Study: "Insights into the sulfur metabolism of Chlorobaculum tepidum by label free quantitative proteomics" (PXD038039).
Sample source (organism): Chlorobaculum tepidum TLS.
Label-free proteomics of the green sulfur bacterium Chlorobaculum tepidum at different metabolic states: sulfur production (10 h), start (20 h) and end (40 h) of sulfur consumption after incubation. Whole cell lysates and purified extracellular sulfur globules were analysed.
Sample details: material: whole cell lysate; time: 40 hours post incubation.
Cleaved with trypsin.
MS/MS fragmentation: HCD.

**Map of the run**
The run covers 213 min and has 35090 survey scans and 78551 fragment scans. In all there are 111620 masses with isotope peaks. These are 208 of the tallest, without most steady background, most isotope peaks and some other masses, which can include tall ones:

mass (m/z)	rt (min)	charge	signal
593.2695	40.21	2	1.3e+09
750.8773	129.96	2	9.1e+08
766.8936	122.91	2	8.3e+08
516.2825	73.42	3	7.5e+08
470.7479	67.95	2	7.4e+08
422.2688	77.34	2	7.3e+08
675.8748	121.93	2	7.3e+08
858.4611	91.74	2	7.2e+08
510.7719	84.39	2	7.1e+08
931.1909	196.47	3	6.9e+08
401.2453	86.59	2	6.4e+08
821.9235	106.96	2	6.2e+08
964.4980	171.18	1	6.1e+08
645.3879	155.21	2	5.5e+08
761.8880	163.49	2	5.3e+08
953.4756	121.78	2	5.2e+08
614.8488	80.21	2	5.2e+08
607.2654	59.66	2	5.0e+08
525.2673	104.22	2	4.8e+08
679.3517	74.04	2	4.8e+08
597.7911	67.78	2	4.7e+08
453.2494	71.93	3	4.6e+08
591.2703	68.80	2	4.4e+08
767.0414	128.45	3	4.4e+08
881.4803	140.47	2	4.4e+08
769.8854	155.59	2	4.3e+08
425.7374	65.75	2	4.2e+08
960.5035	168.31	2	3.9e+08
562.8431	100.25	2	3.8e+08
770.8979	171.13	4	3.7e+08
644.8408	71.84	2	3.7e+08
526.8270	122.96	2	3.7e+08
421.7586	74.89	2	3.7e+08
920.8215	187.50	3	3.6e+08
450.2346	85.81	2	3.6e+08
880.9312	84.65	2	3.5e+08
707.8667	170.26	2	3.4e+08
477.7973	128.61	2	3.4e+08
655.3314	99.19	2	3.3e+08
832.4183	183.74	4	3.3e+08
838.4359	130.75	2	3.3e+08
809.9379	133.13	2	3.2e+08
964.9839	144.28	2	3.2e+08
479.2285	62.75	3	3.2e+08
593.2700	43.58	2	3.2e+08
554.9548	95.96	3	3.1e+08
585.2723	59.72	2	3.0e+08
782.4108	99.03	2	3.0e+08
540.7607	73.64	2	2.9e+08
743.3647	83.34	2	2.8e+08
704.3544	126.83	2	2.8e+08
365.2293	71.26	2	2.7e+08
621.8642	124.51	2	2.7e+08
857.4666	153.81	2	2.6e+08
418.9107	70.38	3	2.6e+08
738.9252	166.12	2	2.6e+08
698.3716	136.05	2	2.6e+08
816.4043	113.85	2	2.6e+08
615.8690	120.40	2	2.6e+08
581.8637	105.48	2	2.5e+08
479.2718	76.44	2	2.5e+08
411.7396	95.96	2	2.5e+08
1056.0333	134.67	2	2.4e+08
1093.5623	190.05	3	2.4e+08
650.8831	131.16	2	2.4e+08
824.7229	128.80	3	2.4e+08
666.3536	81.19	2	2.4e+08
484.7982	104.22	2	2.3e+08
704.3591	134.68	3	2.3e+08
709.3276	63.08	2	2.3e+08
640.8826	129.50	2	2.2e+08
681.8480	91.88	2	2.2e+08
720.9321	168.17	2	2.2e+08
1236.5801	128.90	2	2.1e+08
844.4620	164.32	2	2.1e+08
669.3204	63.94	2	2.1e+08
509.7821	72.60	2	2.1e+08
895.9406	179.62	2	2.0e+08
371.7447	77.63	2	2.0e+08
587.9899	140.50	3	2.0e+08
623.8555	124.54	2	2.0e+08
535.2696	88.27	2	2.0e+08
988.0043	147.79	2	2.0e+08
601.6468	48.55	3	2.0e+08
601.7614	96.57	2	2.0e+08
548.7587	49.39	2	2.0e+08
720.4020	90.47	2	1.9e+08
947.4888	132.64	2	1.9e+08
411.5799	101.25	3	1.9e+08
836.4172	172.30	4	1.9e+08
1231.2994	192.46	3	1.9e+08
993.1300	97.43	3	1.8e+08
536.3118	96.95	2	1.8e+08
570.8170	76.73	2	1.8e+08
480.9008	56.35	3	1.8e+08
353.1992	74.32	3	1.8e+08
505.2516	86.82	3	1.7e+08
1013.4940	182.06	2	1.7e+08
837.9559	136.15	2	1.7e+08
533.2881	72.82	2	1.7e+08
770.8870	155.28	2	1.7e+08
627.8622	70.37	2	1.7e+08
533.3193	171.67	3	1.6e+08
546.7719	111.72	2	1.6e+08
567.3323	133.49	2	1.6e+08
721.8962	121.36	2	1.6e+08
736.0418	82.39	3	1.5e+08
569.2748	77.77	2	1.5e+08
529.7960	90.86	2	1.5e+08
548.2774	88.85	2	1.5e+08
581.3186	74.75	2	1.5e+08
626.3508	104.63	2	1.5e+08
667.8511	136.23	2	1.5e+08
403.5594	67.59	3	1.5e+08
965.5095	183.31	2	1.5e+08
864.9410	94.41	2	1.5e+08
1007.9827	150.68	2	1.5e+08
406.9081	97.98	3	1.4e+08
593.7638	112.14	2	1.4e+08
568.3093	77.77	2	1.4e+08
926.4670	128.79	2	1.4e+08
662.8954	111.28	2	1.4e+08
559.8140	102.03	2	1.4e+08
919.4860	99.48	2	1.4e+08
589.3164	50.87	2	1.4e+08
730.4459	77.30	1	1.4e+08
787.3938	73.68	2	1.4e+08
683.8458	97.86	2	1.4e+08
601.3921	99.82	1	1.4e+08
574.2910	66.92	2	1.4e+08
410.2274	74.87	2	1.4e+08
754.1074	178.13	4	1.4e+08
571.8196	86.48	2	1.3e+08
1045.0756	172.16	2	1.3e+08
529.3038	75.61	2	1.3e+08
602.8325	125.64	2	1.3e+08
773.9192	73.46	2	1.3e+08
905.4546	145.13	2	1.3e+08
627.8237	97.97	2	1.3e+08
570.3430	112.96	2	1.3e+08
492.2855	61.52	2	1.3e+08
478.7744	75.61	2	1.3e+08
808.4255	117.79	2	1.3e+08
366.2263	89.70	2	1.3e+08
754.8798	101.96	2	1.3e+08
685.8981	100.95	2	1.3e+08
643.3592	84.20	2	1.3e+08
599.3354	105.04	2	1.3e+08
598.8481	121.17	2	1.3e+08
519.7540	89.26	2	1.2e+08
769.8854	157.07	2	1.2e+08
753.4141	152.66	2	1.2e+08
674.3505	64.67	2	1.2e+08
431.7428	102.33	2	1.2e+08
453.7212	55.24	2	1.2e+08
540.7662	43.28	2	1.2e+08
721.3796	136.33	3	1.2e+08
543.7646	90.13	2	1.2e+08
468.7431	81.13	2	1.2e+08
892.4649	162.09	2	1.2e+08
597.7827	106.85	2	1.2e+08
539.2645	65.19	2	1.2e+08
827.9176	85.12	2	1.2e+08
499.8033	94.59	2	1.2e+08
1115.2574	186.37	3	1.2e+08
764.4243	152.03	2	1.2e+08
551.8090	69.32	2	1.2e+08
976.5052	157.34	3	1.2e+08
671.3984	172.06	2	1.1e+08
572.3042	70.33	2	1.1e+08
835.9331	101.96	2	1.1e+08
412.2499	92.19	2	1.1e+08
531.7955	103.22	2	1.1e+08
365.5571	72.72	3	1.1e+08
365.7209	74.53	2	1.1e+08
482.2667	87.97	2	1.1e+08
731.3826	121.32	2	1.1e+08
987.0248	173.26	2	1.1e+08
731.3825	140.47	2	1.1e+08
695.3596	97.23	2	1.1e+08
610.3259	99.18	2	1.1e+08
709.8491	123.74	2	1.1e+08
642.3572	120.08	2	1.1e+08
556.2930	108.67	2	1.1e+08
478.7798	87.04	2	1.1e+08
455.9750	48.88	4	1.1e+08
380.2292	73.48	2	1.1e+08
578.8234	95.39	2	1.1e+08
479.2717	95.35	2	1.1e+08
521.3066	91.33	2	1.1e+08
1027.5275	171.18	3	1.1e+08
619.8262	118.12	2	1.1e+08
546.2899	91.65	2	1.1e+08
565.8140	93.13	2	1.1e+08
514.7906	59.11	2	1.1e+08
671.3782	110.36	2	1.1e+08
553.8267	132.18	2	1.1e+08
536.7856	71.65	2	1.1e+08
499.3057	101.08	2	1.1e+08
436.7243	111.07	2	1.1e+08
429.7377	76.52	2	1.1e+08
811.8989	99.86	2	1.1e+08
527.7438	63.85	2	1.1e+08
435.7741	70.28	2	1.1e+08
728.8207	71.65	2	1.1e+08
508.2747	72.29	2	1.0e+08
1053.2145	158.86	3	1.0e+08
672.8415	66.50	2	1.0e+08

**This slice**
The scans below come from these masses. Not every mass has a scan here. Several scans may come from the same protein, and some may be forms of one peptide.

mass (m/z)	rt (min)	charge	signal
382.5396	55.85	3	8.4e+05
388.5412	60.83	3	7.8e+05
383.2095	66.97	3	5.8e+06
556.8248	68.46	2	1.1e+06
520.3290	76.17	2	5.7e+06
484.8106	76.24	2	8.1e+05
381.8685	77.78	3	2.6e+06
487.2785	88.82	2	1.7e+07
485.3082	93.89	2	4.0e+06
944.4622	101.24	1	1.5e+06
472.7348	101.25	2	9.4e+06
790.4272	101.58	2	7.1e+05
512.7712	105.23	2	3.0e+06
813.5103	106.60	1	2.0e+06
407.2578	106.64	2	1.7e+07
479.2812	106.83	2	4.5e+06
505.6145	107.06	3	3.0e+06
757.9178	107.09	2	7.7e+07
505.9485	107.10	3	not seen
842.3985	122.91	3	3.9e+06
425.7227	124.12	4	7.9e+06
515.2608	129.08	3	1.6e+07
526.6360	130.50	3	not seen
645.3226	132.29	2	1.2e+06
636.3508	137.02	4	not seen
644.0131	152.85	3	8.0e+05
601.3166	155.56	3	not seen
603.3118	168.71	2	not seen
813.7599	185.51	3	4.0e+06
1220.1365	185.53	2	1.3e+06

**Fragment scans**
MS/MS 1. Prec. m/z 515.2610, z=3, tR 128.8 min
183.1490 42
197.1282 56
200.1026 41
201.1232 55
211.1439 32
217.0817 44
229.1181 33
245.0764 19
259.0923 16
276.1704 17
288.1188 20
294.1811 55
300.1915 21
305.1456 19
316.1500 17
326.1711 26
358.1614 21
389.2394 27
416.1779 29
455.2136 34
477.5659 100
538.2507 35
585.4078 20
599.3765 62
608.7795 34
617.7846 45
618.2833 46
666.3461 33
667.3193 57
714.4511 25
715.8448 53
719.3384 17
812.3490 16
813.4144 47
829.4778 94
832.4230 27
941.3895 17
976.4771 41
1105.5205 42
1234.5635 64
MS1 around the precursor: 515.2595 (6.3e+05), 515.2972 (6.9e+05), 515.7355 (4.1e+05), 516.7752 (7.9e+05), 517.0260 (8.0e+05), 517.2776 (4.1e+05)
Top hit: LPVEEYFKDEFK (near certain)
Source protein: Small ribosomal subunit protein uS9 (rpsI, Q8KBK5)
Peak labels:
183.1490 42 a2
197.1282 56 none
200.1026 41 none
201.1232 55 none
211.1439 32 b2
217.0817 44 none
229.1181 33 none
245.0764 19 none
259.0923 16 none
276.1704 17 y2-H2O
288.1188 20 none
294.1811 55 y2
300.1915 21 none
305.1456 19 none
316.1500 17 none
326.1711 26 int. PVE
358.1614 21 int. VEE
389.2394 27 none
416.1779 29 none
455.2136 34 int. PVEE
477.5659 100 y11^3
538.2507 35 y4
585.4078 20 none
599.3765 62 none
608.7795 34 y9-H2O^2
617.7846 45 y9^2
618.2833 46 y9^2 isotope
666.3461 33 y5
667.3193 57 y10^2
714.4511 25 none
715.8448 53 y11^2
719.3384 17 none
812.3490 16 none
813.4144 47 y6
829.4778 94 none
832.4230 27 none
941.3895 17 none
976.4771 41 y7
1105.5205 42 y8
1234.5635 64 y9

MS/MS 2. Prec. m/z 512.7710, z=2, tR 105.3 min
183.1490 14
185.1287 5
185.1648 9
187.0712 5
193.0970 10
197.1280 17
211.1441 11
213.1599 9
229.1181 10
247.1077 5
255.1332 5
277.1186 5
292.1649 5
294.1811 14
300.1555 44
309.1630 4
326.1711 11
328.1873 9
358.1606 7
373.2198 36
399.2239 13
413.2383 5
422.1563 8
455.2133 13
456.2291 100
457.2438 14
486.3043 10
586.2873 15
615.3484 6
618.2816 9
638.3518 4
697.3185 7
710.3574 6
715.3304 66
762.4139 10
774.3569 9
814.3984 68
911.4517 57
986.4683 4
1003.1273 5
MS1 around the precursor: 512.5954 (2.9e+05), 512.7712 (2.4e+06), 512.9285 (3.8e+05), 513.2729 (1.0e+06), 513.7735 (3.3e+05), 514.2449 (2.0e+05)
Against scan 1, this peptide measures about 519.23 Da lighter. Shared peaks include that scan's b2 and y2. Shifted by that mass, divided by the ion's charge: scan 1's y7 to 457.24 (y3 here), y8 to 586.29 (y4 here), y9 to 715.33 (y5 here), y11^2 to 456.23 (y7^2 here).
Top hit: LPVEEYFK (near certain)
Source protein: Small ribosomal subunit protein uS9 (rpsI, Q8KBK5)
Peak labels:
183.1490 14 a2
185.1287 5 none
185.1648 9 none
187.0712 5 none
193.0970 10 none
197.1280 17 int. PV
211.1441 11 b2
213.1599 9 none
229.1181 10 int. VE
247.1077 5 none
255.1332 5 none
277.1186 5 none
292.1649 5 none
294.1811 14 y2
300.1555 44 none
309.1630 4 none
326.1711 11 int. PVE
328.1873 9 none
358.1606 7 int. VEE
373.2198 36 none
399.2239 13 none
413.2383 5 none
422.1563 8 int. EEY
455.2133 13 int. PVEE
456.2291 100 y7^2
457.2438 14 y3
486.3043 10 none
586.2873 15 y4
615.3484 6 none
618.2816 9 int. PVEEY
638.3518 4 none
697.3185 7 y5-H2O
710.3574 6 none
715.3304 66 y5
762.4139 10 none
774.3569 9 none
814.3984 68 y6
911.4517 57 y7
986.4683 4 none
1003.1273 5 none

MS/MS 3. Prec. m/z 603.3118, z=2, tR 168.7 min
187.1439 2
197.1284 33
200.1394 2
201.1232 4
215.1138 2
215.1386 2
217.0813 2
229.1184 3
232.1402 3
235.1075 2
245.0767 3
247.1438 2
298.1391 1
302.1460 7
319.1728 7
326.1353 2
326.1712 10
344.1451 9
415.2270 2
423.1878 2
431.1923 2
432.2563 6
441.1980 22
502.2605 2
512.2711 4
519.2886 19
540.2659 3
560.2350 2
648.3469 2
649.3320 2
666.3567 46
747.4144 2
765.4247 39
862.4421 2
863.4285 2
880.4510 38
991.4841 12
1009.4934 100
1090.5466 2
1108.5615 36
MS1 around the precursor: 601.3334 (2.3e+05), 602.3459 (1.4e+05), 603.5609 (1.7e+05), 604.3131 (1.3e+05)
Top hit: [Acetyl]-M[Oxidation]KEVIDTVGR (toss-up)
Source protein: Small ribosomal subunit protein uS9 (rpsI, Q8KBK5), if the peptide is right
Peak labels:
187.1439 2 none
197.1284 33 none
200.1394 2 none
201.1232 4 none
215.1138 2 y2-NH3
215.1386 2 none
217.0813 2 none
229.1184 3 none
232.1402 3 y2
235.1075 2 none
245.0767 3 none
247.1438 2 none
298.1391 1 none
302.1460 7 none
319.1728 7 none
326.1353 2 none
326.1712 10 none
344.1451 9 none
415.2270 2 y4-NH3
423.1878 2 none
431.1923 2 none
432.2563 6 y4
441.1980 22 none
502.2605 2 none
512.2711 4 none
519.2886 19 none
540.2659 3 none
560.2350 2 none
648.3469 2 none
649.3320 2 none
666.3567 46 none
747.4144 2 none
765.4247 39 none
862.4421 2 none
863.4285 2 none
880.4510 38 none
991.4841 12 none
1009.4934 100 none
1090.5466 2 none
1108.5615 36 none

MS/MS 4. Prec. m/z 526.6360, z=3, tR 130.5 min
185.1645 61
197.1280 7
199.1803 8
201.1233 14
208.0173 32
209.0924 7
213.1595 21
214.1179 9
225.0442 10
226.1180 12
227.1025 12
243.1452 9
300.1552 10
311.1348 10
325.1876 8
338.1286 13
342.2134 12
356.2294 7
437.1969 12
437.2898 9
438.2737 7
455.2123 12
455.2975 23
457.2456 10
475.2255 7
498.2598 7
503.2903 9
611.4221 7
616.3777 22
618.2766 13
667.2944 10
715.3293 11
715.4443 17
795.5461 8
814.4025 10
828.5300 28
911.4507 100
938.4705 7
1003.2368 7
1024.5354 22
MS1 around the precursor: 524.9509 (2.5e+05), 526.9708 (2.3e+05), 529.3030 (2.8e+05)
Compared with scan 2, this peptide measures about 553.36 Da heavier. The peaks in common include scan 2's y3, y5, y6 and y7.
Top hit: IVVNKLPVEEYFK (near certain)
Source protein: Small ribosomal subunit protein uS9 (rpsI, Q8KBK5)
Peak labels:
185.1645 61 a2
197.1280 7 none
199.1803 8 none
201.1233 14 none
208.0173 32 none
209.0924 7 none
213.1595 21 b2
214.1179 9 none
225.0442 10 none
226.1180 12 none
227.1025 12 none
243.1452 9 none
300.1552 10 none
311.1348 10 none
325.1876 8 none
338.1286 13 none
342.2134 12 int. VNK
356.2294 7 int. NKL
437.1969 12 none
437.2898 9 none
438.2737 7 none
455.2123 12 int. PVEE
455.2975 23 int. VNKL
457.2456 10 y3
475.2255 7 none
498.2598 7 none
503.2903 9 none
611.4221 7 none
616.3777 22 none
618.2766 13 int. PVEEY
667.2944 10 none
715.3293 11 y5
715.4443 17 none
795.5461 8 none
814.4025 10 y6
828.5300 28 none
911.4507 100 y7
938.4705 7 none
1003.2368 7 none
1024.5354 22 y8

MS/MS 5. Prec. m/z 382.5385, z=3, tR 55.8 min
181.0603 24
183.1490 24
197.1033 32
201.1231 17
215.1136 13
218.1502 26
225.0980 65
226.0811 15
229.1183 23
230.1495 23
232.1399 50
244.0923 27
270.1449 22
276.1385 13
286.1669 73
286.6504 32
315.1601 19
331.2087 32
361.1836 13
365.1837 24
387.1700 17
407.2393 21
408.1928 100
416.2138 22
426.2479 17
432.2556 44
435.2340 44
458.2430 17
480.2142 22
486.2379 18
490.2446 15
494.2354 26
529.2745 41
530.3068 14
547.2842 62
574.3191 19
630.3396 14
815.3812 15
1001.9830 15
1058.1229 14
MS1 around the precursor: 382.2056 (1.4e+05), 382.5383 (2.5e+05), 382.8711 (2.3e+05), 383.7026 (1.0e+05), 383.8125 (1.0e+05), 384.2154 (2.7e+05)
Top hit: M[Oxidation]KE[Dehydrated]VIDTVGR (very likely)
Source protein: Small ribosomal subunit protein uS9 (rpsI, Q8KBK5)
Peak labels:
181.0603 24 none
183.1490 24 none
197.1033 32 none
201.1231 17 none
215.1136 13 y2-NH3
218.1502 26 none
225.0980 65 none
226.0811 15 none
229.1183 23 none
230.1495 23 none
232.1399 50 y2
244.0923 27 none
270.1449 22 none
276.1385 13 b2
286.1669 73 none
286.6504 32 none
315.1601 19 none
331.2087 32 y3
361.1836 13 none
365.1837 24 none
387.1700 17 b3
407.2393 21 none
408.1928 100 none
416.2138 22 none
426.2479 17 none
432.2556 44 y4
435.2340 44 none
458.2430 17 a4
480.2142 22 none
486.2379 18 b4
490.2446 15 none
494.2354 26 none
529.2745 41 y5-H2O
530.3068 14 none
547.2842 62 y5
574.3191 19 none
630.3396 14 none
815.3812 15 none
1001.9830 15 none
1058.1229 14 none

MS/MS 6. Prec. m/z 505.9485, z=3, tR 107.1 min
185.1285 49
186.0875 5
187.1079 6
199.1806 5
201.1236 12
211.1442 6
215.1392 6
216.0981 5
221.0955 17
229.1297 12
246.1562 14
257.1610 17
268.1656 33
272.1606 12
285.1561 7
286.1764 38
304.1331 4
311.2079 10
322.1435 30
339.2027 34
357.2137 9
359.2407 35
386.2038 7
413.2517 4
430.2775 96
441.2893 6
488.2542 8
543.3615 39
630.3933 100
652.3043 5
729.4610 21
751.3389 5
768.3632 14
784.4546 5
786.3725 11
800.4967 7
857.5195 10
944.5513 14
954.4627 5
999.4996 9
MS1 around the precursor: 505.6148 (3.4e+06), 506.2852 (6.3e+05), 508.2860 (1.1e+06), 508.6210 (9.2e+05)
Top hit: GGGLTGQSGAVSLAIAR picked at isotope +1 (near certain)
Source protein: Small ribosomal subunit protein uS9 (rpsI, Q8KBK5)
Peak labels:
185.1285 49 int. LA
186.0875 5 int. GQ
187.1079 6 int. VS
199.1806 5 none
201.1236 12 int. SL
211.1442 6 none
215.1392 6 int. LT
216.0981 5 int. QS
221.0955 17 none
229.1297 12 y2-NH3
246.1562 14 y2
257.1610 17 a4
268.1656 33 none
272.1606 12 int. GLT
285.1561 7 b4
286.1764 38 none
304.1331 4 none
311.2079 10 none
322.1435 30 none
339.2027 34 none
357.2137 9 none
359.2407 35 y3
386.2038 7 b5
413.2517 4 y4-NH3
430.2775 96 y4
441.2893 6 none
488.2542 8 none
543.3615 39 y5
630.3933 100 y6
652.3043 5 none
729.4610 21 y7
751.3389 5 none
768.3632 14 b10-H2O
784.4546 5 none
786.3725 11 b10
800.4967 7 y8
857.5195 10 y9
944.5513 14 y10
954.4627 5 b12-H2O
999.4996 9 none

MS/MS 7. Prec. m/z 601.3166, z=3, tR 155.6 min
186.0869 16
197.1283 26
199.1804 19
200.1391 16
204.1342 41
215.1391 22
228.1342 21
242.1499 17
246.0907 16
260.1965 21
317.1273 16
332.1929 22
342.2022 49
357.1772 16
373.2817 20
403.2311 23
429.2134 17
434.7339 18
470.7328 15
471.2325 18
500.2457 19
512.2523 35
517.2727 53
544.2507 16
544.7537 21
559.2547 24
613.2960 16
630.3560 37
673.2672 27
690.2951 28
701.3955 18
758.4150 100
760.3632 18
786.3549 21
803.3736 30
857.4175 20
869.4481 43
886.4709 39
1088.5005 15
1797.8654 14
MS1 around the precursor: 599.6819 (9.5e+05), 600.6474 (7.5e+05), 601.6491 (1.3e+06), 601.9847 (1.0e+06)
Top hit: IENMAMLLQGAINAQGK (near certain)
Source protein: ATP phosphoribosyltransferase (hisG, Q8KB10)
Peak labels:
186.0869 16 int. QG
197.1283 26 none
199.1804 19 none
200.1391 16 int. IN-CO
204.1342 41 y2
215.1391 22 a2
228.1342 21 int. IN
242.1499 17 int. LQ
246.0907 16 int. NM
260.1965 21 none
317.1273 16 int. NMA
332.1929 22 y3
342.2022 49 none
357.1772 16 b3
373.2817 20 none
403.2311 23 y4
429.2134 17 none
434.7339 18 none
470.7328 15 none
471.2325 18 none
500.2457 19 y5-NH3
512.2523 35 none
517.2727 53 y5
544.2507 16 none
544.7537 21 none
559.2547 24 b5
613.2960 16 none
630.3560 37 y6
673.2672 27 b6-NH3
690.2951 28 b6
701.3955 18 y7
758.4150 100 y8
760.3632 18 none
786.3549 21 b7-NH3
803.3736 30 b7
857.4175 20 none
869.4481 43 y9-NH3
886.4709 39 y9
1088.5005 15 none
1797.8654 14 none

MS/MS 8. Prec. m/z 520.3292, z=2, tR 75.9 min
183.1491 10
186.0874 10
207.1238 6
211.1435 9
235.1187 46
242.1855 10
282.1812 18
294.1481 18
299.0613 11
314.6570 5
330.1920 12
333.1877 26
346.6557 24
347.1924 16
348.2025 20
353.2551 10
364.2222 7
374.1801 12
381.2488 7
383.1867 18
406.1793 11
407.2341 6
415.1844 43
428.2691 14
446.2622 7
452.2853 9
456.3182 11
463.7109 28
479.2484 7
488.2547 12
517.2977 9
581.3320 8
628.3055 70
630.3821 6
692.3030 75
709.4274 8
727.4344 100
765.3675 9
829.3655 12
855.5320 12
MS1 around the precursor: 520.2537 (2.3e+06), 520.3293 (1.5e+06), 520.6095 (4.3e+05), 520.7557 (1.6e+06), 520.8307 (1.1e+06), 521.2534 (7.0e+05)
Top hit: ALKPLAVAEK (near certain)
Source protein: Small ribosomal subunit protein uS9 (rpsI, Q8KBK5)
Peak labels:
183.1491 10 none
186.0874 10 none
207.1238 6 none
211.1435 9 none
235.1187 46 none
242.1855 10 none
282.1812 18 int. PLA
294.1481 18 none
299.0613 11 none
314.6570 5 none
330.1920 12 none
333.1877 26 none
346.6557 24 none
347.1924 16 y3
348.2025 20 none
353.2551 10 none
364.2222 7 y7^2
374.1801 12 none
381.2488 7 int. PLAV
383.1867 18 none
406.1793 11 none
407.2341 6 none
415.1844 43 none
428.2691 14 y8^2
446.2622 7 y4
452.2853 9 int. PLAVA
456.3182 11 none
463.7109 28 none
479.2484 7 none
488.2547 12 none
517.2977 9 y5
581.3320 8 int. PLAVAE
628.3055 70 none
630.3821 6 y6
692.3030 75 none
709.4274 8 y7-H2O
727.4344 100 y7
765.3675 9 none
829.3655 12 none
855.5320 12 y8

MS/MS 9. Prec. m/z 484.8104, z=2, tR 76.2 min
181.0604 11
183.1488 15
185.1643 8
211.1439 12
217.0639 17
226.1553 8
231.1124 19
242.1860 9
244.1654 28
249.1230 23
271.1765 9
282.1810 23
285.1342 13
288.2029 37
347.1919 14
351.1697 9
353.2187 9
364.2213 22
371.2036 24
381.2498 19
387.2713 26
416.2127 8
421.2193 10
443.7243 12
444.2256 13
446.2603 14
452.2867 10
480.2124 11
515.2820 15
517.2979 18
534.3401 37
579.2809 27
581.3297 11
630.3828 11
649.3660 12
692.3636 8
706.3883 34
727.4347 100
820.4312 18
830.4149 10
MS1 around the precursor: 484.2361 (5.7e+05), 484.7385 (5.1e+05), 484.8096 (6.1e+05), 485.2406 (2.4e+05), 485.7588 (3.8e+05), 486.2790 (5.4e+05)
Compared with scan 8, this peptide measures about 71.04 Da lighter. The peaks in common include that scan's y3, y4, y5, y6, y7 and y7^2.
Top hit: LKPLAVAEK (near certain)
Source protein: Small ribosomal subunit protein uS9 (rpsI, Q8KBK5)
Peak labels:
181.0604 11 none
183.1488 15 none
185.1643 8 none
211.1439 12 none
217.0639 17 none
226.1553 8 none
231.1124 19 none
242.1860 9 b2
244.1654 28 none
249.1230 23 none
271.1765 9 none
282.1810 23 int. PLA
285.1342 13 none
288.2029 37 none
347.1919 14 y3
351.1697 9 none
353.2187 9 none
364.2213 22 y7^2
371.2036 24 none
381.2498 19 int. PLAV
387.2713 26 none
416.2127 8 none
421.2193 10 none
443.7243 12 none
444.2256 13 none
446.2603 14 y4
452.2867 10 int. PLAVA
480.2124 11 none
515.2820 15 none
517.2979 18 y5
534.3401 37 none
579.2809 27 none
581.3297 11 int. PLAVAE
630.3828 11 y6
649.3660 12 none
692.3636 8 none
706.3883 34 none
727.4347 100 y7
820.4312 18 none
830.4149 10 none

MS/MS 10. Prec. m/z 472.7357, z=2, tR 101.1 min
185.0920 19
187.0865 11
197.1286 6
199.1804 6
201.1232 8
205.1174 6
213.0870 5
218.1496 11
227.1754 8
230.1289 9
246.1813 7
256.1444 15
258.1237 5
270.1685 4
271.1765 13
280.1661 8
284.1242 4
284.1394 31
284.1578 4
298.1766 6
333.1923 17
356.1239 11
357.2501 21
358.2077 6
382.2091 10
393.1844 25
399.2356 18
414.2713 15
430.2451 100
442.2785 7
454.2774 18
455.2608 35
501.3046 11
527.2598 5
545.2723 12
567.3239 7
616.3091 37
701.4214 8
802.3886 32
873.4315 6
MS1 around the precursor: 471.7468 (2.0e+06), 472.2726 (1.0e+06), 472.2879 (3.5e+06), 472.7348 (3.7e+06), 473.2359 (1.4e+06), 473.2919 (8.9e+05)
Top hit: AAWADPWK (near certain)
Source protein: ATP phosphoribosyltransferase (hisG, Q8KB10)
Peak labels:
185.0920 19 none
187.0865 11 none
197.1286 6 none
199.1804 6 none
201.1232 8 none
205.1174 6 none
213.0870 5 none
218.1496 11 none
227.1754 8 none
230.1289 9 none
246.1813 7 none
256.1444 15 none
258.1237 5 none
270.1685 4 none
271.1765 13 none
280.1661 8 none
284.1242 4 int. ADP
284.1394 31 none
284.1578 4 none
298.1766 6 none
333.1923 17 y2
356.1239 11 none
357.2501 21 none
358.2077 6 none
382.2091 10 none
393.1844 25 y6-NH3^2
399.2356 18 none
414.2713 15 none
430.2451 100 y3
442.2785 7 none
454.2774 18 none
455.2608 35 none
501.3046 11 none
527.2598 5 y4-H2O
545.2723 12 y4
567.3239 7 none
616.3091 37 y5
701.4214 8 none
802.3886 32 y6
873.4315 6 y7
Further peaks fit a co-eluting peptide: GKVNPAFSLSPVAK (3+), giving 218.15: y2; 399.24: b4; 414.27: y4; 501.30: y5; 567.32: b6; 701.42: y7

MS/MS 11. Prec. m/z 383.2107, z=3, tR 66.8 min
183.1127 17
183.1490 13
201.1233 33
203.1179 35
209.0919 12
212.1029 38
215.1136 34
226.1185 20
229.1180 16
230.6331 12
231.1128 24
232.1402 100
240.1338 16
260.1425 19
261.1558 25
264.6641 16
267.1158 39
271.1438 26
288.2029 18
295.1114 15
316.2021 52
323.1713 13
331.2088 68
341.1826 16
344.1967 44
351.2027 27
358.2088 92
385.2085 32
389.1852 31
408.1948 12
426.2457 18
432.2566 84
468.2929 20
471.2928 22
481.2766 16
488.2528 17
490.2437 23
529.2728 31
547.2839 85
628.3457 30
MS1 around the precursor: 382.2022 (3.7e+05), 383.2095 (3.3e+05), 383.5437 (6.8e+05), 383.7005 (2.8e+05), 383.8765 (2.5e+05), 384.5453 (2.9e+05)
Compared with scan 5, the neutral mass is about 2.02 Da heavier. The peaks in common include that scan's y2, y3, y4 and y5. Shifted by that mass: that scan's b3 to 389.19, b4 to 488.25.
Top hit: MKEVIDTVGR (near certain)
Source protein: Small ribosomal subunit protein uS9 (rpsI, Q8KBK5)
Peak labels:
183.1127 17 none
183.1490 13 none
201.1233 33 none
203.1179 35 none
209.0919 12 none
212.1029 38 none
215.1136 34 y2-NH3
226.1185 20 none
229.1180 16 none
230.6331 12 none
231.1128 24 none
232.1402 100 y2
240.1338 16 none
260.1425 19 b2
261.1558 25 none
264.6641 16 none
267.1158 39 none
271.1438 26 none
288.2029 18 none
295.1114 15 none
316.2021 52 none
323.1713 13 none
331.2088 68 y3
341.1826 16 none
344.1967 44 none
351.2027 27 none
358.2088 92 none
385.2085 32 none
389.1852 31 b3
408.1948 12 none
426.2457 18 none
432.2566 84 y4
468.2929 20 none
471.2928 22 none
481.2766 16 none
488.2528 17 b4
490.2437 23 none
529.2728 31 y5-H2O
547.2839 85 y5
628.3457 30 none

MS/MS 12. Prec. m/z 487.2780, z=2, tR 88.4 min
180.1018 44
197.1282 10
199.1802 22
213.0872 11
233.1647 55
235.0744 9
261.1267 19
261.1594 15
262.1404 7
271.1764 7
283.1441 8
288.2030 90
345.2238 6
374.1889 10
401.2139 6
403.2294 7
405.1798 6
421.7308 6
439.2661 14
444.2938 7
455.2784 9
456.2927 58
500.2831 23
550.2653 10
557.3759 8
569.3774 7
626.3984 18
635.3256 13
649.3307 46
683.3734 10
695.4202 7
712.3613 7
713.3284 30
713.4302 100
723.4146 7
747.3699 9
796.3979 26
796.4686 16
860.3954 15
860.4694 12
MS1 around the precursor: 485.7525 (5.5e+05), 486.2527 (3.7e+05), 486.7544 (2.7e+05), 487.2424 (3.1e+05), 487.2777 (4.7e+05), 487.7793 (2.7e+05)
Top hit: IM[Oxidation]SGIPALR (near certain)
Source protein: ATP phosphoribosyltransferase (hisG, Q8KB10)
Peak labels:
180.1018 44 none
197.1282 10 b2-CH4SO
199.1802 22 none
213.0872 11 none
233.1647 55 none
235.0744 9 int. M[Oxidation]S
261.1267 19 b2
261.1594 15 none
262.1404 7 none
271.1764 7 y2-NH3
283.1441 8 none
288.2030 90 y2
345.2238 6 none
374.1889 10 none
401.2139 6 none
403.2294 7 none
405.1798 6 b4
421.7308 6 y8-H2O^2
439.2661 14 y4-NH3
444.2938 7 none
455.2784 9 precursor-CH4SO^2
456.2927 58 y4
500.2831 23 none
550.2653 10 none
557.3759 8 none
569.3774 7 y5
626.3984 18 y6
635.3256 13 none
649.3307 46 none
683.3734 10 none
695.4202 7 y7-H2O
712.3613 7 none
713.3284 30 none
713.4302 100 y7
723.4146 7 none
747.3699 9 none
796.3979 26 none
796.4686 16 y8-CH4SO
860.3954 15 none
860.4694 12 y8

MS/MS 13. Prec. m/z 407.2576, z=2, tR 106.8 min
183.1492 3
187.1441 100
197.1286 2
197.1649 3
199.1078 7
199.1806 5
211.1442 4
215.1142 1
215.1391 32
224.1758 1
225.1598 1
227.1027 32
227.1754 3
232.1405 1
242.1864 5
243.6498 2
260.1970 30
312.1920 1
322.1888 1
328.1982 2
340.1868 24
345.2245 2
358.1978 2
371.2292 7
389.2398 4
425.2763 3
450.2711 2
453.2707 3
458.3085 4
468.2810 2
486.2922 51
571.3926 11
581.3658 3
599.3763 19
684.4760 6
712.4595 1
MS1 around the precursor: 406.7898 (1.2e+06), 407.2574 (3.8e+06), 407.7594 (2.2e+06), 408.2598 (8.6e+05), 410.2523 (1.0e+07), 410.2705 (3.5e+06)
Top hit: TLIPELK (near certain)
Source protein: ATP phosphoribosyltransferase (hisG, Q8KB10)
Peak labels:
183.1492 3 int. IP-CO
187.1441 100 a2
197.1286 2 b2-H2O
197.1649 3 none
199.1078 7 int. PE-CO
199.1806 5 int. LI-CO
211.1442 4 int. IP
215.1142 1 none
215.1391 32 b2
224.1758 1 none
225.1598 1 none
227.1027 32 int. PE
227.1754 3 int. LI
232.1405 1 none
242.1864 5 y2-H2O
243.6498 2 y4^2
260.1970 30 y2
312.1920 1 none
322.1888 1 none
328.1982 2 none
340.1868 24 int. IPE
345.2245 2 none
358.1978 2 none
371.2292 7 y3-H2O
389.2398 4 y3
425.2763 3 b4
450.2711 2 none
453.2707 3 int. LIPE
458.3085 4 none
468.2810 2 y4-H2O
486.2922 51 y4
571.3926 11 none
581.3658 3 y5-H2O
599.3763 19 y5
684.4760 6 none
712.4595 1 y6

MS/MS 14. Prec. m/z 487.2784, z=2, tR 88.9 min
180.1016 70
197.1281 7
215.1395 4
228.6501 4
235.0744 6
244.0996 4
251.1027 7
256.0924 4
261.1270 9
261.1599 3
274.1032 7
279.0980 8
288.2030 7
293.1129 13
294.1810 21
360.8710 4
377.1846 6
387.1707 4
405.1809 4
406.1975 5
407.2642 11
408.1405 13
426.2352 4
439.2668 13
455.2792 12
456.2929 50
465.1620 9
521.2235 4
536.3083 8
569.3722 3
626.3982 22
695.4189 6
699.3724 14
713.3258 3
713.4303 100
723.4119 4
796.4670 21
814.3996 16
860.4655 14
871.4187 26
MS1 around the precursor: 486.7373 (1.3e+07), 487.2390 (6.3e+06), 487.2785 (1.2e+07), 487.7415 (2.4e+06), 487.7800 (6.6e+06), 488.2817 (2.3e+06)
Same precursor as scan 12. The peaks in common include that scan's b2, b4, y2, y4, y5, y6, y7 and y8.
Top hit: IM[Oxidation]SGIPALR (near certain)
Source protein: ATP phosphoribosyltransferase (hisG, Q8KB10)
Peak labels:
180.1016 70 none
197.1281 7 b2-CH4SO
215.1395 4 none
228.6501 4 y4^2
235.0744 6 int. M[Oxidation]S
244.0996 4 none
251.1027 7 none
256.0924 4 none
261.1270 9 b2
261.1599 3 none
274.1032 7 none
279.0980 8 none
288.2030 7 y2
293.1129 13 none
294.1810 21 none
360.8710 4 none
377.1846 6 a4
387.1707 4 b4-H2O
405.1809 4 b4
406.1975 5 none
407.2642 11 none
408.1405 13 none
426.2352 4 none
439.2668 13 y4-NH3
455.2792 12 precursor-CH4SO^2
456.2929 50 y4
465.1620 9 none
521.2235 4 none
536.3083 8 none
569.3722 3 y5
626.3982 22 y6
695.4189 6 y7-H2O
699.3724 14 none
713.3258 3 none
713.4303 100 y7
723.4119 4 none
796.4670 21 y8-CH4SO
814.3996 16 none
860.4655 14 y8
871.4187 26 none
Further peaks fit a co-eluting peptide: TGDYELFK (2+), giving 274.10: b3; 294.18: y2; 407.26: y3; 536.31: y4; 699.37: y5; 814.40: y6; 871.42: y7

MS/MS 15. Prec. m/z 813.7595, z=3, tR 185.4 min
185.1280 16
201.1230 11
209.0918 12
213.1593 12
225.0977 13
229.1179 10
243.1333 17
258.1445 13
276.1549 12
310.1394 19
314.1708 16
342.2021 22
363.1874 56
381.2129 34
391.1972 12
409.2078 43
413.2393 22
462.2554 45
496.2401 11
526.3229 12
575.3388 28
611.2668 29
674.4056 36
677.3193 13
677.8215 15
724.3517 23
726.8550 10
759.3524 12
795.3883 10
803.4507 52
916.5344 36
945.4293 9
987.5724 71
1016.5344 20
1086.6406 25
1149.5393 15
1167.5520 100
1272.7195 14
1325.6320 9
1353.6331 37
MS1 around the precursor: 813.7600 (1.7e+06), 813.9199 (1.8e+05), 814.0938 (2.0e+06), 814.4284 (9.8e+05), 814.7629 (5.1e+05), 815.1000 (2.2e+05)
Top hit: [Gln->pyro-Glu]-QPTVSDLADKEWVALEVIVSEK (near certain)
Source protein: ATP phosphoribosyltransferase (hisG, Q8KB10)
Peak labels:
185.1280 16 int. LA
201.1230 11 int. TV
209.0918 12 b2
213.1593 12 int. VI
225.0977 13 none
229.1179 10 int. DL
243.1333 17 int. LE
258.1445 13 y2-H2O
276.1549 12 y2
310.1394 19 b3
314.1708 16 int. ALE
342.2021 22 int. LEV
363.1874 56 y3
381.2129 34 a4
391.1972 12 b4-H2O
409.2078 43 b4
413.2393 22 int. VALE
462.2554 45 y4
496.2401 11 b5
526.3229 12 none
575.3388 28 y5
611.2668 29 b6
674.4056 36 y6
677.3193 13 b12^2
677.8215 15 b12^2 isotope
724.3517 23 b7
726.8550 10 b13^2
759.3524 12 none
795.3883 10 b8
803.4507 52 y7
916.5344 36 y8
945.4293 9 none
987.5724 71 y9
1016.5344 20 none
1086.6406 25 y10
1149.5393 15 b11-H2O
1167.5520 100 b11
1272.7195 14 y11
1325.6320 9 a12
1353.6331 37 b12

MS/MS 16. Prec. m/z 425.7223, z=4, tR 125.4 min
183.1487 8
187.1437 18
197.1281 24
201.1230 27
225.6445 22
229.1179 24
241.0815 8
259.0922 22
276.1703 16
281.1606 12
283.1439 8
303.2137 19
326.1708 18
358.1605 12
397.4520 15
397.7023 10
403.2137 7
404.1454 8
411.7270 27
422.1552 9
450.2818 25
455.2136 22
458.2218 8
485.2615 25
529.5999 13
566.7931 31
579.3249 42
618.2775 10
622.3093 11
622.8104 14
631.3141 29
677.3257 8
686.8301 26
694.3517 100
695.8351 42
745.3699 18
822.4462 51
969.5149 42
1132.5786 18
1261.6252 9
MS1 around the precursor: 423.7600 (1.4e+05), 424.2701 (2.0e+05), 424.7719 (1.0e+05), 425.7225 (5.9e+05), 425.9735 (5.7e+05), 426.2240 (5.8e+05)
Relative to scan 1, this peptide measures about 156.10 Da heavier. Moved by the same mass: that scan's y2 to 450.28 (y3 here), y4 to 694.35 (y5 here), y5 to 822.45 (y6 here), y6 to 969.51 (y7 here), y7 to 1132.58 (y8 here).
Top hit: LPVEEYFKDEFKR (near certain)
Source protein: Small ribosomal subunit protein uS9 (rpsI, Q8KBK5)
Peak labels:
183.1487 8 a2
187.1437 18 none
197.1281 24 int. PV
201.1230 27 int. VE-CO
225.6445 22 y3^2
229.1179 24 int. VE
241.0815 8 int. EE-H2O
259.0922 22 int. EE
276.1703 16 int. FK
281.1606 12 y4-H2O^2
283.1439 8 none
303.2137 19 y2
326.1708 18 int. PVE
358.1605 12 int. VEE
397.4520 15 y12^4
397.7023 10 y12^4 isotope
403.2137 7 y6-NH3^2
404.1454 8 int. EEY-H2O
411.7270 27 y6^2
422.1552 9 int. EEY
450.2818 25 y3
455.2136 22 int. PVEE
458.2218 8 none
485.2615 25 y7^2
529.5999 13 y12^3
566.7931 31 y8^2
579.3249 42 y4
618.2775 10 int. PVEEY
622.3093 11 y9-H2O^2
622.8104 14 y9-H2O^2 isotope
631.3141 29 y9^2
677.3257 8 y5-NH3
686.8301 26 y10-H2O^2
694.3517 100 y5
695.8351 42 y10^2
745.3699 18 y11^2
822.4462 51 y6
969.5149 42 y7
1132.5786 18 y8
1261.6252 9 y9

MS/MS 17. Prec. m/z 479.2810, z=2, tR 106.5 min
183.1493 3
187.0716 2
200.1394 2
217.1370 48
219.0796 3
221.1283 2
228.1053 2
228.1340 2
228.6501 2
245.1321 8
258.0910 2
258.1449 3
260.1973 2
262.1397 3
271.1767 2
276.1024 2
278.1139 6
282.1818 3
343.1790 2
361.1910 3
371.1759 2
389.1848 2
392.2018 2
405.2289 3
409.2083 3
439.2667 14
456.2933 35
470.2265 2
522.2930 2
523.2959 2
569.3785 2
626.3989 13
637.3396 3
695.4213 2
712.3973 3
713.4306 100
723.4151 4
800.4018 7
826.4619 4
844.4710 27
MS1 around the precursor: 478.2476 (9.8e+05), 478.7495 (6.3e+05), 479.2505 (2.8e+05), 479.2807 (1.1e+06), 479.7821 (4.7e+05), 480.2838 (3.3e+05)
Against scan 12, this peptide measures about 15.99 Da lighter. Recurring here: that scan's y4, y5, y6 and y7. Moved by the same mass: scan 12's b2 to 245.13, b4 to 389.18, y8 to 844.47.
Top hit: IMSGIPALR (near certain)
Source protein: ATP phosphoribosyltransferase (hisG, Q8KB10)
Peak labels:
183.1493 3 none
187.0716 2 none
200.1394 2 none
217.1370 48 a2
219.0796 3 int. MS
221.1283 2 none
228.1053 2 none
228.1340 2 none
228.6501 2 y4^2
245.1321 8 b2
258.0910 2 int. MSG-H2O
258.1449 3 int. SGI
260.1973 2 none
262.1397 3 none
271.1767 2 y2-NH3
276.1024 2 int. MSG
278.1139 6 none
282.1818 3 int. IPA
343.1790 2 none
361.1910 3 a4
371.1759 2 b4-H2O
389.1848 2 b4
392.2018 2 none
405.2289 3 none
409.2083 3 none
439.2667 14 y4-NH3
456.2933 35 y4
470.2265 2 none
522.2930 2 none
523.2959 2 none
569.3785 2 y5
626.3989 13 y6
637.3396 3 none
695.4213 2 y7-H2O
712.3973 3 none
713.4306 100 y7
723.4151 4 none
800.4018 7 none
826.4619 4 y8-H2O
844.4710 27 y8

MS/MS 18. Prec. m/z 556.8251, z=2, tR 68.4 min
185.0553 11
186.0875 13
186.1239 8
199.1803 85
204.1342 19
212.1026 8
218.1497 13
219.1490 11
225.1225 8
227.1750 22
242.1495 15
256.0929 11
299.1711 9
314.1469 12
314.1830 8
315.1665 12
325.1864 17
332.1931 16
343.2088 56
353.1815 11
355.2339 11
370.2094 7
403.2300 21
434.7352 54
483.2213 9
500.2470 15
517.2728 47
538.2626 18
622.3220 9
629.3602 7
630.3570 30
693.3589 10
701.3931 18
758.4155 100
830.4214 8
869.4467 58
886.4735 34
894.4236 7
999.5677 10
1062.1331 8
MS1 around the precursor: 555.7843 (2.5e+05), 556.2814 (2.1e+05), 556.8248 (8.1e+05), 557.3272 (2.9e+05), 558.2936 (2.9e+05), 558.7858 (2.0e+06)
Relative to scan 7, this peptide measures about 689.29 Da lighter. Recurring here: that scan's y2, y3, y4, y5, y6, y7, y8 and y9.
Top hit: LLQGAINAQGK (near certain)
Source protein: ATP phosphoribosyltransferase (hisG, Q8KB10)
Peak labels:
185.0553 11 none
186.0875 13 int. QG
186.1239 8 y2-H2O
199.1803 85 a2
204.1342 19 y2
212.1026 8 none
218.1497 13 none
219.1490 11 none
225.1225 8 none
227.1750 22 b2
242.1495 15 int. LQ
256.0929 11 none
299.1711 9 int. LQG
314.1469 12 int. NAQ
314.1830 8 y3-H2O
315.1665 12 y3-NH3
325.1864 17 none
332.1931 16 y3
343.2088 56 none
353.1815 11 none
355.2339 11 b3
370.2094 7 int. LQGA
403.2300 21 y4
434.7352 54 none
483.2213 9 none
500.2470 15 y5-NH3
517.2728 47 y5
538.2626 18 none
622.3220 9 none
629.3602 7 none
630.3570 30 y6
693.3589 10 none
701.3931 18 y7
758.4155 100 y8
830.4214 8 none
869.4467 58 y9-NH3
886.4735 34 y9
894.4236 7 none
999.5677 10 none
1062.1331 8 none

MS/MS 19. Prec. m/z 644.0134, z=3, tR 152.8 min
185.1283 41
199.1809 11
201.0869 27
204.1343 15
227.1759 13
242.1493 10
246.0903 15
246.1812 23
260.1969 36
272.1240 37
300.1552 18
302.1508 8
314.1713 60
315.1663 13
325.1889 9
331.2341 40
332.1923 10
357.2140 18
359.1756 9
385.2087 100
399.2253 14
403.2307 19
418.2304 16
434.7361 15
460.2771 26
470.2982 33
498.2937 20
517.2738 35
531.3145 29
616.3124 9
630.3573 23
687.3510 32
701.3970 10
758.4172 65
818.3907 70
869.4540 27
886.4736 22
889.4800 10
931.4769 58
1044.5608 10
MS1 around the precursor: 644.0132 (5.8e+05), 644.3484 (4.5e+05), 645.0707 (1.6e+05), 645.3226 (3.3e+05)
Against scan 7, this peptide measures about 128.09 Da heavier. The peaks in common include scan 7's y2, y3, y4, y5, y6, y7, y8 and y9. Moved by the same mass: scan 7's b5 to 687.35 (b6 here), b6 to 818.39 (b7 here), b7 to 931.48 (b8 here).
Top hit: KIENMAMLLQGAINAQGK (near certain)
Source protein: ATP phosphoribosyltransferase (hisG, Q8KB10)
Peak labels:
185.1283 41 none
199.1809 11 none
201.0869 27 none
204.1343 15 y2
227.1759 13 none
242.1493 10 int. GAI
246.0903 15 none
246.1812 23 none
260.1969 36 none
272.1240 37 none
300.1552 18 none
302.1508 8 none
314.1713 60 none
315.1663 13 y3-NH3
325.1889 9 none
331.2341 40 none
332.1923 10 y3
357.2140 18 none
359.1756 9 none
385.2087 100 none
399.2253 14 none
403.2307 19 y4
418.2304 16 none
434.7361 15 none
460.2771 26 none
470.2982 33 none
498.2937 20 none
517.2738 35 y5
531.3145 29 none
616.3124 9 b5
630.3573 23 y6
687.3510 32 b6
701.3970 10 y7
758.4172 65 y8
818.3907 70 b7
869.4540 27 y9-NH3
886.4736 22 y9
889.4800 10 none
931.4769 58 b8
1044.5608 10 b9

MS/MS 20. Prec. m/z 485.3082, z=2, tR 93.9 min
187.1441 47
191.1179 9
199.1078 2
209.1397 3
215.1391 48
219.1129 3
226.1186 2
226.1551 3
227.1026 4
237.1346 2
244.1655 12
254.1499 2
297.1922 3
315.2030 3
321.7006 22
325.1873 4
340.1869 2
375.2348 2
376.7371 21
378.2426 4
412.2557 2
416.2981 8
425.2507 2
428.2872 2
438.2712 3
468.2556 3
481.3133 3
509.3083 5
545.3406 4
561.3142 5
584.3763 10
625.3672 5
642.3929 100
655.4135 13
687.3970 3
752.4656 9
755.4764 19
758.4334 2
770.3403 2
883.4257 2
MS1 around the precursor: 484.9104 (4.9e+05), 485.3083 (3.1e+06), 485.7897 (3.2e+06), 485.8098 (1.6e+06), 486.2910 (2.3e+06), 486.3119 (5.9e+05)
Relative to scan 13, the neutral mass is about 156.10 Da heavier. The peaks in common include scan 13's b2. Shifted by that mass, divided by the ion's charge: scan 13's y2 to 416.30 (y3 here), y3 to 545.34 (y4 here), y4 to 642.39 (y5 here), y4^2 to 321.70 (y5^2 here), y5 to 755.48 (y6 here).
Top hit: TLIPELKR (near certain)
Source protein: ATP phosphoribosyltransferase (hisG, Q8KB10)
Peak labels:
187.1441 47 a2
191.1179 9 none
199.1078 2 int. PE-CO
209.1397 3 none
215.1391 48 b2
219.1129 3 none
226.1186 2 none
226.1551 3 none
227.1026 4 int. PE
237.1346 2 none
244.1655 12 none
254.1499 2 none
297.1922 3 none
315.2030 3 none
321.7006 22 y5^2
325.1873 4 none
340.1869 2 int. IPE
375.2348 2 none
376.7371 21 none
378.2426 4 y6^2
412.2557 2 none
416.2981 8 y3
425.2507 2 none
428.2872 2 none
438.2712 3 none
468.2556 3 none
481.3133 3 none
509.3083 5 none
545.3406 4 y4
561.3142 5 none
584.3763 10 none
625.3672 5 y5-NH3
642.3929 100 y5
655.4135 13 none
687.3970 3 none
752.4656 9 none
755.4764 19 y6
758.4334 2 none
770.3403 2 none
883.4257 2 none
Further peaks fit a co-eluting peptide: FAPAGVLAPK (2+), giving 219.11: b2; 244.17: y2; 315.20: y3; 428.29: y4; 584.38: y6; 655.41: y7; 752.47: y8

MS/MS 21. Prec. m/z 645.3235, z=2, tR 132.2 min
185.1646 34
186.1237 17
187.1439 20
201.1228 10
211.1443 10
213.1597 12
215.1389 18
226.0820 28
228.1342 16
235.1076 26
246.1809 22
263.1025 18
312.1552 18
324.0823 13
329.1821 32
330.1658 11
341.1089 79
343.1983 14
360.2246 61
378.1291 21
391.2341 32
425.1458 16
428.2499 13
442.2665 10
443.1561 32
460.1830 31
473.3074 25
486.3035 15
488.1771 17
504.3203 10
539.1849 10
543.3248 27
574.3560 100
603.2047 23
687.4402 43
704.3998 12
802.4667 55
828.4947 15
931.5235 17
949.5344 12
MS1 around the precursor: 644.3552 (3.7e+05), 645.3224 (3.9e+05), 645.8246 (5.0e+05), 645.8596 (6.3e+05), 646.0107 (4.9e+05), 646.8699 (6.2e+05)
Top hit: [Gln->pyro-Glu]-QNDFDITINVK (near certain)
Source protein: Small ribosomal subunit protein uS9 (rpsI, Q8KBK5)
Peak labels:
185.1646 34 none
186.1237 17 none
187.1439 20 int. IT-CO
201.1228 10 none
211.1443 10 none
213.1597 12 none
215.1389 18 int. IT
226.0820 28 b2
228.1342 16 int. IN
235.1076 26 int. DF-CO
246.1809 22 y2
263.1025 18 int. DF
312.1552 18 int. DIT-H2O
324.0823 13 b3-NH3
329.1821 32 int. TIN
330.1658 11 int. DIT
341.1089 79 b3
343.1983 14 y3-NH3
360.2246 61 y3
378.1291 21 int. DFD
391.2341 32 none
425.1458 16 none
428.2499 13 int. TINV
442.2665 10 int. ITIN
443.1561 32 none
460.1830 31 a4
473.3074 25 y4
486.3035 15 none
488.1771 17 b4
504.3203 10 none
539.1849 10 none
543.3248 27 none
574.3560 100 y5
603.2047 23 b5
687.4402 43 y6
704.3998 12 none
802.4667 55 y7
828.4947 15 none
931.5235 17 y8-H2O
949.5344 12 y8

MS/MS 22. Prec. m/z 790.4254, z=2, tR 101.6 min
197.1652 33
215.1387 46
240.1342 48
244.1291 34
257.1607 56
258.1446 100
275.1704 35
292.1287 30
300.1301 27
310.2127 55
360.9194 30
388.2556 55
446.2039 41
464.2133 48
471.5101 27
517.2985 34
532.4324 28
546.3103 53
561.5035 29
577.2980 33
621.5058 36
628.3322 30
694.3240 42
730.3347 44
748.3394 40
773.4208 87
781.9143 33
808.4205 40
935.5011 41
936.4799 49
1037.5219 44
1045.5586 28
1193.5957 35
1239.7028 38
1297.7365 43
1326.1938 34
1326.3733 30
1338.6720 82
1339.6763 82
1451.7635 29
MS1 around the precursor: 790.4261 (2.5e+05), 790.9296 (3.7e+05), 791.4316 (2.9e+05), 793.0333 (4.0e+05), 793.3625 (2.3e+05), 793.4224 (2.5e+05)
Top hit: KLGPFTQYQELQK (near certain)
Source protein: Hydrogenase, methyl-violgen-reducing type, delta subunit (mvhD, Q8KD10)
Peak labels:
197.1652 33 none
215.1387 46 none
240.1342 48 none
244.1291 34 none
257.1607 56 y2-H2O
258.1446 100 y2-NH3
275.1704 35 y2
292.1287 30 none
300.1301 27 none
310.2127 55 none
360.9194 30 none
388.2556 55 y3
446.2039 41 none
464.2133 48 none
471.5101 27 none
517.2985 34 y4
532.4324 28 none
546.3103 53 none
561.5035 29 none
577.2980 33 none
621.5058 36 none
628.3322 30 y5-NH3
694.3240 42 none
730.3347 44 none
748.3394 40 none
773.4208 87 none
781.9143 33 precursor-NH3^2
808.4205 40 y6
935.5011 41 b8
936.4799 49 y7
1037.5219 44 y8
1045.5586 28 none
1193.5957 35 none
1239.7028 38 none
1297.7365 43 none
1326.1938 34 none
1326.3733 30 none
1338.6720 82 y11
1339.6763 82 y11 isotope
1451.7635 29 y12

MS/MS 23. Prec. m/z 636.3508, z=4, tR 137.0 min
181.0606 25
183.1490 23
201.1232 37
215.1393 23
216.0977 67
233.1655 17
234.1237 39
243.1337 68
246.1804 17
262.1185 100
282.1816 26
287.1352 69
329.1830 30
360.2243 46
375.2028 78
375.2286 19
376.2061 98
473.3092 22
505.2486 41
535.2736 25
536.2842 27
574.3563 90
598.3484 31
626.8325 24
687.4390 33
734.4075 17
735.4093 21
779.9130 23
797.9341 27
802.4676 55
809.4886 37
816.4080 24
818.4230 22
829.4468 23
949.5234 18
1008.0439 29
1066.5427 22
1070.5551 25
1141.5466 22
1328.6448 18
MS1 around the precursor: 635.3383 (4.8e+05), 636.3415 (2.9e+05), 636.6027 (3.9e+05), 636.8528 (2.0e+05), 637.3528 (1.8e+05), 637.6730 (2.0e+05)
Against scan 21, the neutral mass is about 1252.74 Da heavier. The peaks in common include scan 21's y2, y3, y4, y5, y6 and y7.
Top hit: SQALKPLAVAEKQNDFDITINVK (near certain)
Source protein: Small ribosomal subunit protein uS9 (rpsI, Q8KBK5)
Peak labels:
181.0606 25 none
183.1490 23 none
201.1232 37 none
215.1393 23 none
216.0977 67 b2
233.1655 17 none
234.1237 39 none
243.1337 68 none
246.1804 17 y2
262.1185 100 none
282.1816 26 int. PLA
287.1352 69 b3
329.1830 30 int. AEK
360.2243 46 y3
375.2028 78 none
375.2286 19 none
376.2061 98 none
473.3092 22 y4
505.2486 41 none
535.2736 25 none
536.2842 27 none
574.3563 90 y5
598.3484 31 none
626.8325 24 none
687.4390 33 y6
734.4075 17 none
735.4093 21 none
779.9130 23 none
797.9341 27 none
802.4676 55 y7
809.4886 37 b8
816.4080 24 none
818.4230 22 none
829.4468 23 none
949.5234 18 none
1008.0439 29 y18^2
1066.5427 22 none
1070.5551 25 none
1141.5466 22 none
1328.6448 18 none

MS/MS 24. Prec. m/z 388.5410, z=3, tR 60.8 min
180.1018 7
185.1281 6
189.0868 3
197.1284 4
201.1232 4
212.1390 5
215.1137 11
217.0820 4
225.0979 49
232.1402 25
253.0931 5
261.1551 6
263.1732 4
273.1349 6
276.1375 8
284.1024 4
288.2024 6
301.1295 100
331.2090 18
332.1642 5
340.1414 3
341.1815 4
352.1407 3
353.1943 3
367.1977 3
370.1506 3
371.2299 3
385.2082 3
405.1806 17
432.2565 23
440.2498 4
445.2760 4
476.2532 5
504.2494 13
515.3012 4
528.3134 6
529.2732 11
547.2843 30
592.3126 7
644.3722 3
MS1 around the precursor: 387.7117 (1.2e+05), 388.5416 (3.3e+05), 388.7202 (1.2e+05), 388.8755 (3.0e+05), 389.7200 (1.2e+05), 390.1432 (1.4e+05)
Compared with scan 11, this peptide measures about 15.99 Da heavier. Shared peaks include scan 11's y2, y3, y4 and y5. Moved by the same mass: scan 11's b2 to 276.14, b3 to 405.18, b4 to 504.25.
Top hit: M[Oxidation]KEVIDTVGR (near certain)
Source protein: Small ribosomal subunit protein uS9 (rpsI, Q8KBK5)
Peak labels:
180.1018 7 none
185.1281 6 none
189.0868 3 none
197.1284 4 none
201.1232 4 none
212.1390 5 b2-CH4SO
215.1137 11 y2-NH3
217.0820 4 none
225.0979 49 none
232.1402 25 y2
253.0931 5 none
261.1551 6 none
263.1732 4 none
273.1349 6 none
276.1375 8 b2
284.1024 4 none
288.2024 6 none
301.1295 100 none
331.2090 18 y3
332.1642 5 none
340.1414 3 none
341.1815 4 b3-CH4SO
352.1407 3 none
353.1943 3 none
367.1977 3 none
370.1506 3 none
371.2299 3 none
385.2082 3 none
405.1806 17 b3
432.2565 23 y4
440.2498 4 b4-CH4SO
445.2760 4 none
476.2532 5 a4
504.2494 13 b4
515.3012 4 none
528.3134 6 none
529.2732 11 y5-H2O
547.2843 30 y5
592.3126 7 none
644.3722 3 none

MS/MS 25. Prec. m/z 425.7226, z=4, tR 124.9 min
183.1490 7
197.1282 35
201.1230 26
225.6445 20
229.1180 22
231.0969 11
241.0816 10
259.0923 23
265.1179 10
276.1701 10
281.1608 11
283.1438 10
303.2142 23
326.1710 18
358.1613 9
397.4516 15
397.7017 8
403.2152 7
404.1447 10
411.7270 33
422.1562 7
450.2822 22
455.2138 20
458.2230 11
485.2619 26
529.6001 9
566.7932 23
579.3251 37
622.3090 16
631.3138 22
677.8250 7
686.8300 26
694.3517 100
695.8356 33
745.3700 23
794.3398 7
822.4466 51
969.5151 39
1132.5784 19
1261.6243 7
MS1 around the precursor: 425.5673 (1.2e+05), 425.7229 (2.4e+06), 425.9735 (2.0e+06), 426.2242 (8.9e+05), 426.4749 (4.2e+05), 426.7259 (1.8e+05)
Same precursor as scan 16. Shared peaks include scan 16's y8, y8^2, y9, y9^2, y10^2, y11^2, y12^3 and y12^4.
Top hit: LPVEEYFKDEFKR (near certain)
Source protein: Small ribosomal subunit protein uS9 (rpsI, Q8KBK5)
Peak labels:
183.1490 7 a2
197.1282 35 int. PV
201.1230 26 int. VE-CO
225.6445 20 y3^2
229.1180 22 int. VE
231.0969 11 int. EE-CO
241.0816 10 int. EE-H2O
259.0923 23 int. EE
265.1179 10 none
276.1701 10 int. FK
281.1608 11 y4-H2O^2
283.1438 10 none
303.2142 23 y2
326.1710 18 int. PVE
358.1613 9 int. VEE
397.4516 15 y12^4
397.7017 8 y12^4 isotope
403.2152 7 y6-NH3^2
404.1447 10 int. EEY-H2O
411.7270 33 y6^2
422.1562 7 int. EEY
450.2822 22 y3
455.2138 20 int. PVEE
458.2230 11 none
485.2619 26 y7^2
529.6001 9 y12^3
566.7932 23 y8^2
579.3251 37 y4
622.3090 16 y9-H2O^2
631.3138 22 y9^2
677.8250 7 none
686.8300 26 y10-H2O^2
694.3517 100 y5
695.8356 33 y10^2
745.3700 23 y11^2
794.3398 7 none
822.4466 51 y6
969.5151 39 y7
1132.5784 19 y8
1261.6243 7 y9

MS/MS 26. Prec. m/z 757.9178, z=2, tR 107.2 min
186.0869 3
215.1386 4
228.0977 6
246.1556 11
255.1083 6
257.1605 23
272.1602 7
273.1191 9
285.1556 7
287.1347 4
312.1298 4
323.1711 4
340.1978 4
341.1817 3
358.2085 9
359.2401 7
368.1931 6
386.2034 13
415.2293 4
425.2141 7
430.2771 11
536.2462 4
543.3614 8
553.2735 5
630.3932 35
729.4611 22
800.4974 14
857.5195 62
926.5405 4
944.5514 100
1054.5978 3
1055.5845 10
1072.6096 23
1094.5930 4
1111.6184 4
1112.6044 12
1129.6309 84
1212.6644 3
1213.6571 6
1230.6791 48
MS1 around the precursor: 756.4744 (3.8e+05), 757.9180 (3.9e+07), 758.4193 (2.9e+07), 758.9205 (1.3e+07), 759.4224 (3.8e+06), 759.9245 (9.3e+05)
Top hit: GGGLTGQSGAVSLAIAR (near certain)
Source protein: Small ribosomal subunit protein uS9 (rpsI, Q8KBK5)
Peak labels:
186.0869 3 int. GQ
215.1386 4 int. LT
228.0977 6 none
246.1556 11 y2
255.1083 6 int. GQS-H2O
257.1605 23 a4
272.1602 7 int. GLT
273.1191 9 int. GQS
285.1556 7 b4
287.1347 4 int. TGQ
312.1298 4 none
323.1711 4 none
340.1978 4 none
341.1817 3 none
358.2085 9 a5
359.2401 7 y3
368.1931 6 b5-H2O
386.2034 13 b5
415.2293 4 none
425.2141 7 b6-H2O
430.2771 11 y4
536.2462 4 none
543.3614 8 y5
553.2735 5 b7-H2O
630.3932 35 y6
729.4611 22 y7
800.4974 14 y8
857.5195 62 y9
926.5405 4 y10-H2O
944.5514 100 y10
1054.5978 3 y11-H2O
1055.5845 10 y11-NH3
1072.6096 23 y11
1094.5930 4 none
1111.6184 4 y12-H2O
1112.6044 12 y12-NH3
1129.6309 84 y12
1212.6644 3 y13-H2O
1213.6571 6 y13-NH3
1230.6791 48 y13

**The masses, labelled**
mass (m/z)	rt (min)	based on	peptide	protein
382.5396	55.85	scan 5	M[Oxidation]KE[Dehydrated]VIDTVGR	rpsI
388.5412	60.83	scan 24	M[Oxidation]KEVIDTVGR	rpsI
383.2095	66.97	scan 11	MKEVIDTVGR	rpsI
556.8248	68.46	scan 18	LLQGAINAQGK	hisG
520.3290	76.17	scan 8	ALKPLAVAEK	rpsI
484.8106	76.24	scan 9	LKPLAVAEK	rpsI
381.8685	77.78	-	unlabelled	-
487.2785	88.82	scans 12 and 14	IM[Oxidation]SGIPALR	hisG
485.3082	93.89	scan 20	TLIPELKR	hisG
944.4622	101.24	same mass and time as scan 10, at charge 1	AAWADPWK	hisG
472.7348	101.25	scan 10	AAWADPWK	hisG
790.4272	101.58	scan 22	KLGPFTQYQELQK	mvhD
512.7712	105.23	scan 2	LPVEEYFK	rpsI
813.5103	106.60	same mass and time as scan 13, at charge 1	TLIPELK	hisG
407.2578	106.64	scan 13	TLIPELK	hisG
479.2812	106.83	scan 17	IMSGIPALR	hisG
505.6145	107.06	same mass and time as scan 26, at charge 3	GGGLTGQSGAVSLAIAR	rpsI
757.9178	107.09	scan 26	GGGLTGQSGAVSLAIAR	rpsI
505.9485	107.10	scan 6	GGGLTGQSGAVSLAIAR picked at isotope +1	rpsI
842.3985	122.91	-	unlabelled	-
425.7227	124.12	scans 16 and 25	LPVEEYFKDEFKR	rpsI
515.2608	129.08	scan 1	LPVEEYFKDEFK	rpsI
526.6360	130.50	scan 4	IVVNKLPVEEYFK	rpsI
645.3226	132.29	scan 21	[Gln->pyro-Glu]-QNDFDITINVK	rpsI
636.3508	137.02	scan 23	SQALKPLAVAEKQNDFDITINVK	rpsI
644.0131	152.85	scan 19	KIENMAMLLQGAINAQGK	hisG
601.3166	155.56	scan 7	IENMAMLLQGAINAQGK	hisG
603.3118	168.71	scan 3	[Acetyl]-M[Oxidation]KEVIDTVGR (uncertain)	rpsI, if the peptide is right
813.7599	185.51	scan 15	[Gln->pyro-Glu]-QPTVSDLADKEWVALEVIVSEK	hisG
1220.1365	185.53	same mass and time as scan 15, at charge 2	[Gln->pyro-Glu]-QPTVSDLADKEWVALEVIVSEK	hisG

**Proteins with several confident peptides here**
- Scans 1, 2, 4, 5, 6, 8, 9, 11, 16, 21, 23, 24, 25 and 26: 10 peptides of Small ribosomal subunit protein uS9 (rpsI, Q8KBK5). These scans cover residues 1-10 and 27-84 of its 129 residues. Scan 3 may belong here too.
- Scans 7, 10, 12, 13, 14, 15, 17, 18, 19 and 20: 8 peptides of ATP phosphoribosyltransferase (hisG, Q8KB10). These scans cover residues 194-201, 204-221, 236-266 and 270-277 of its 293 residues.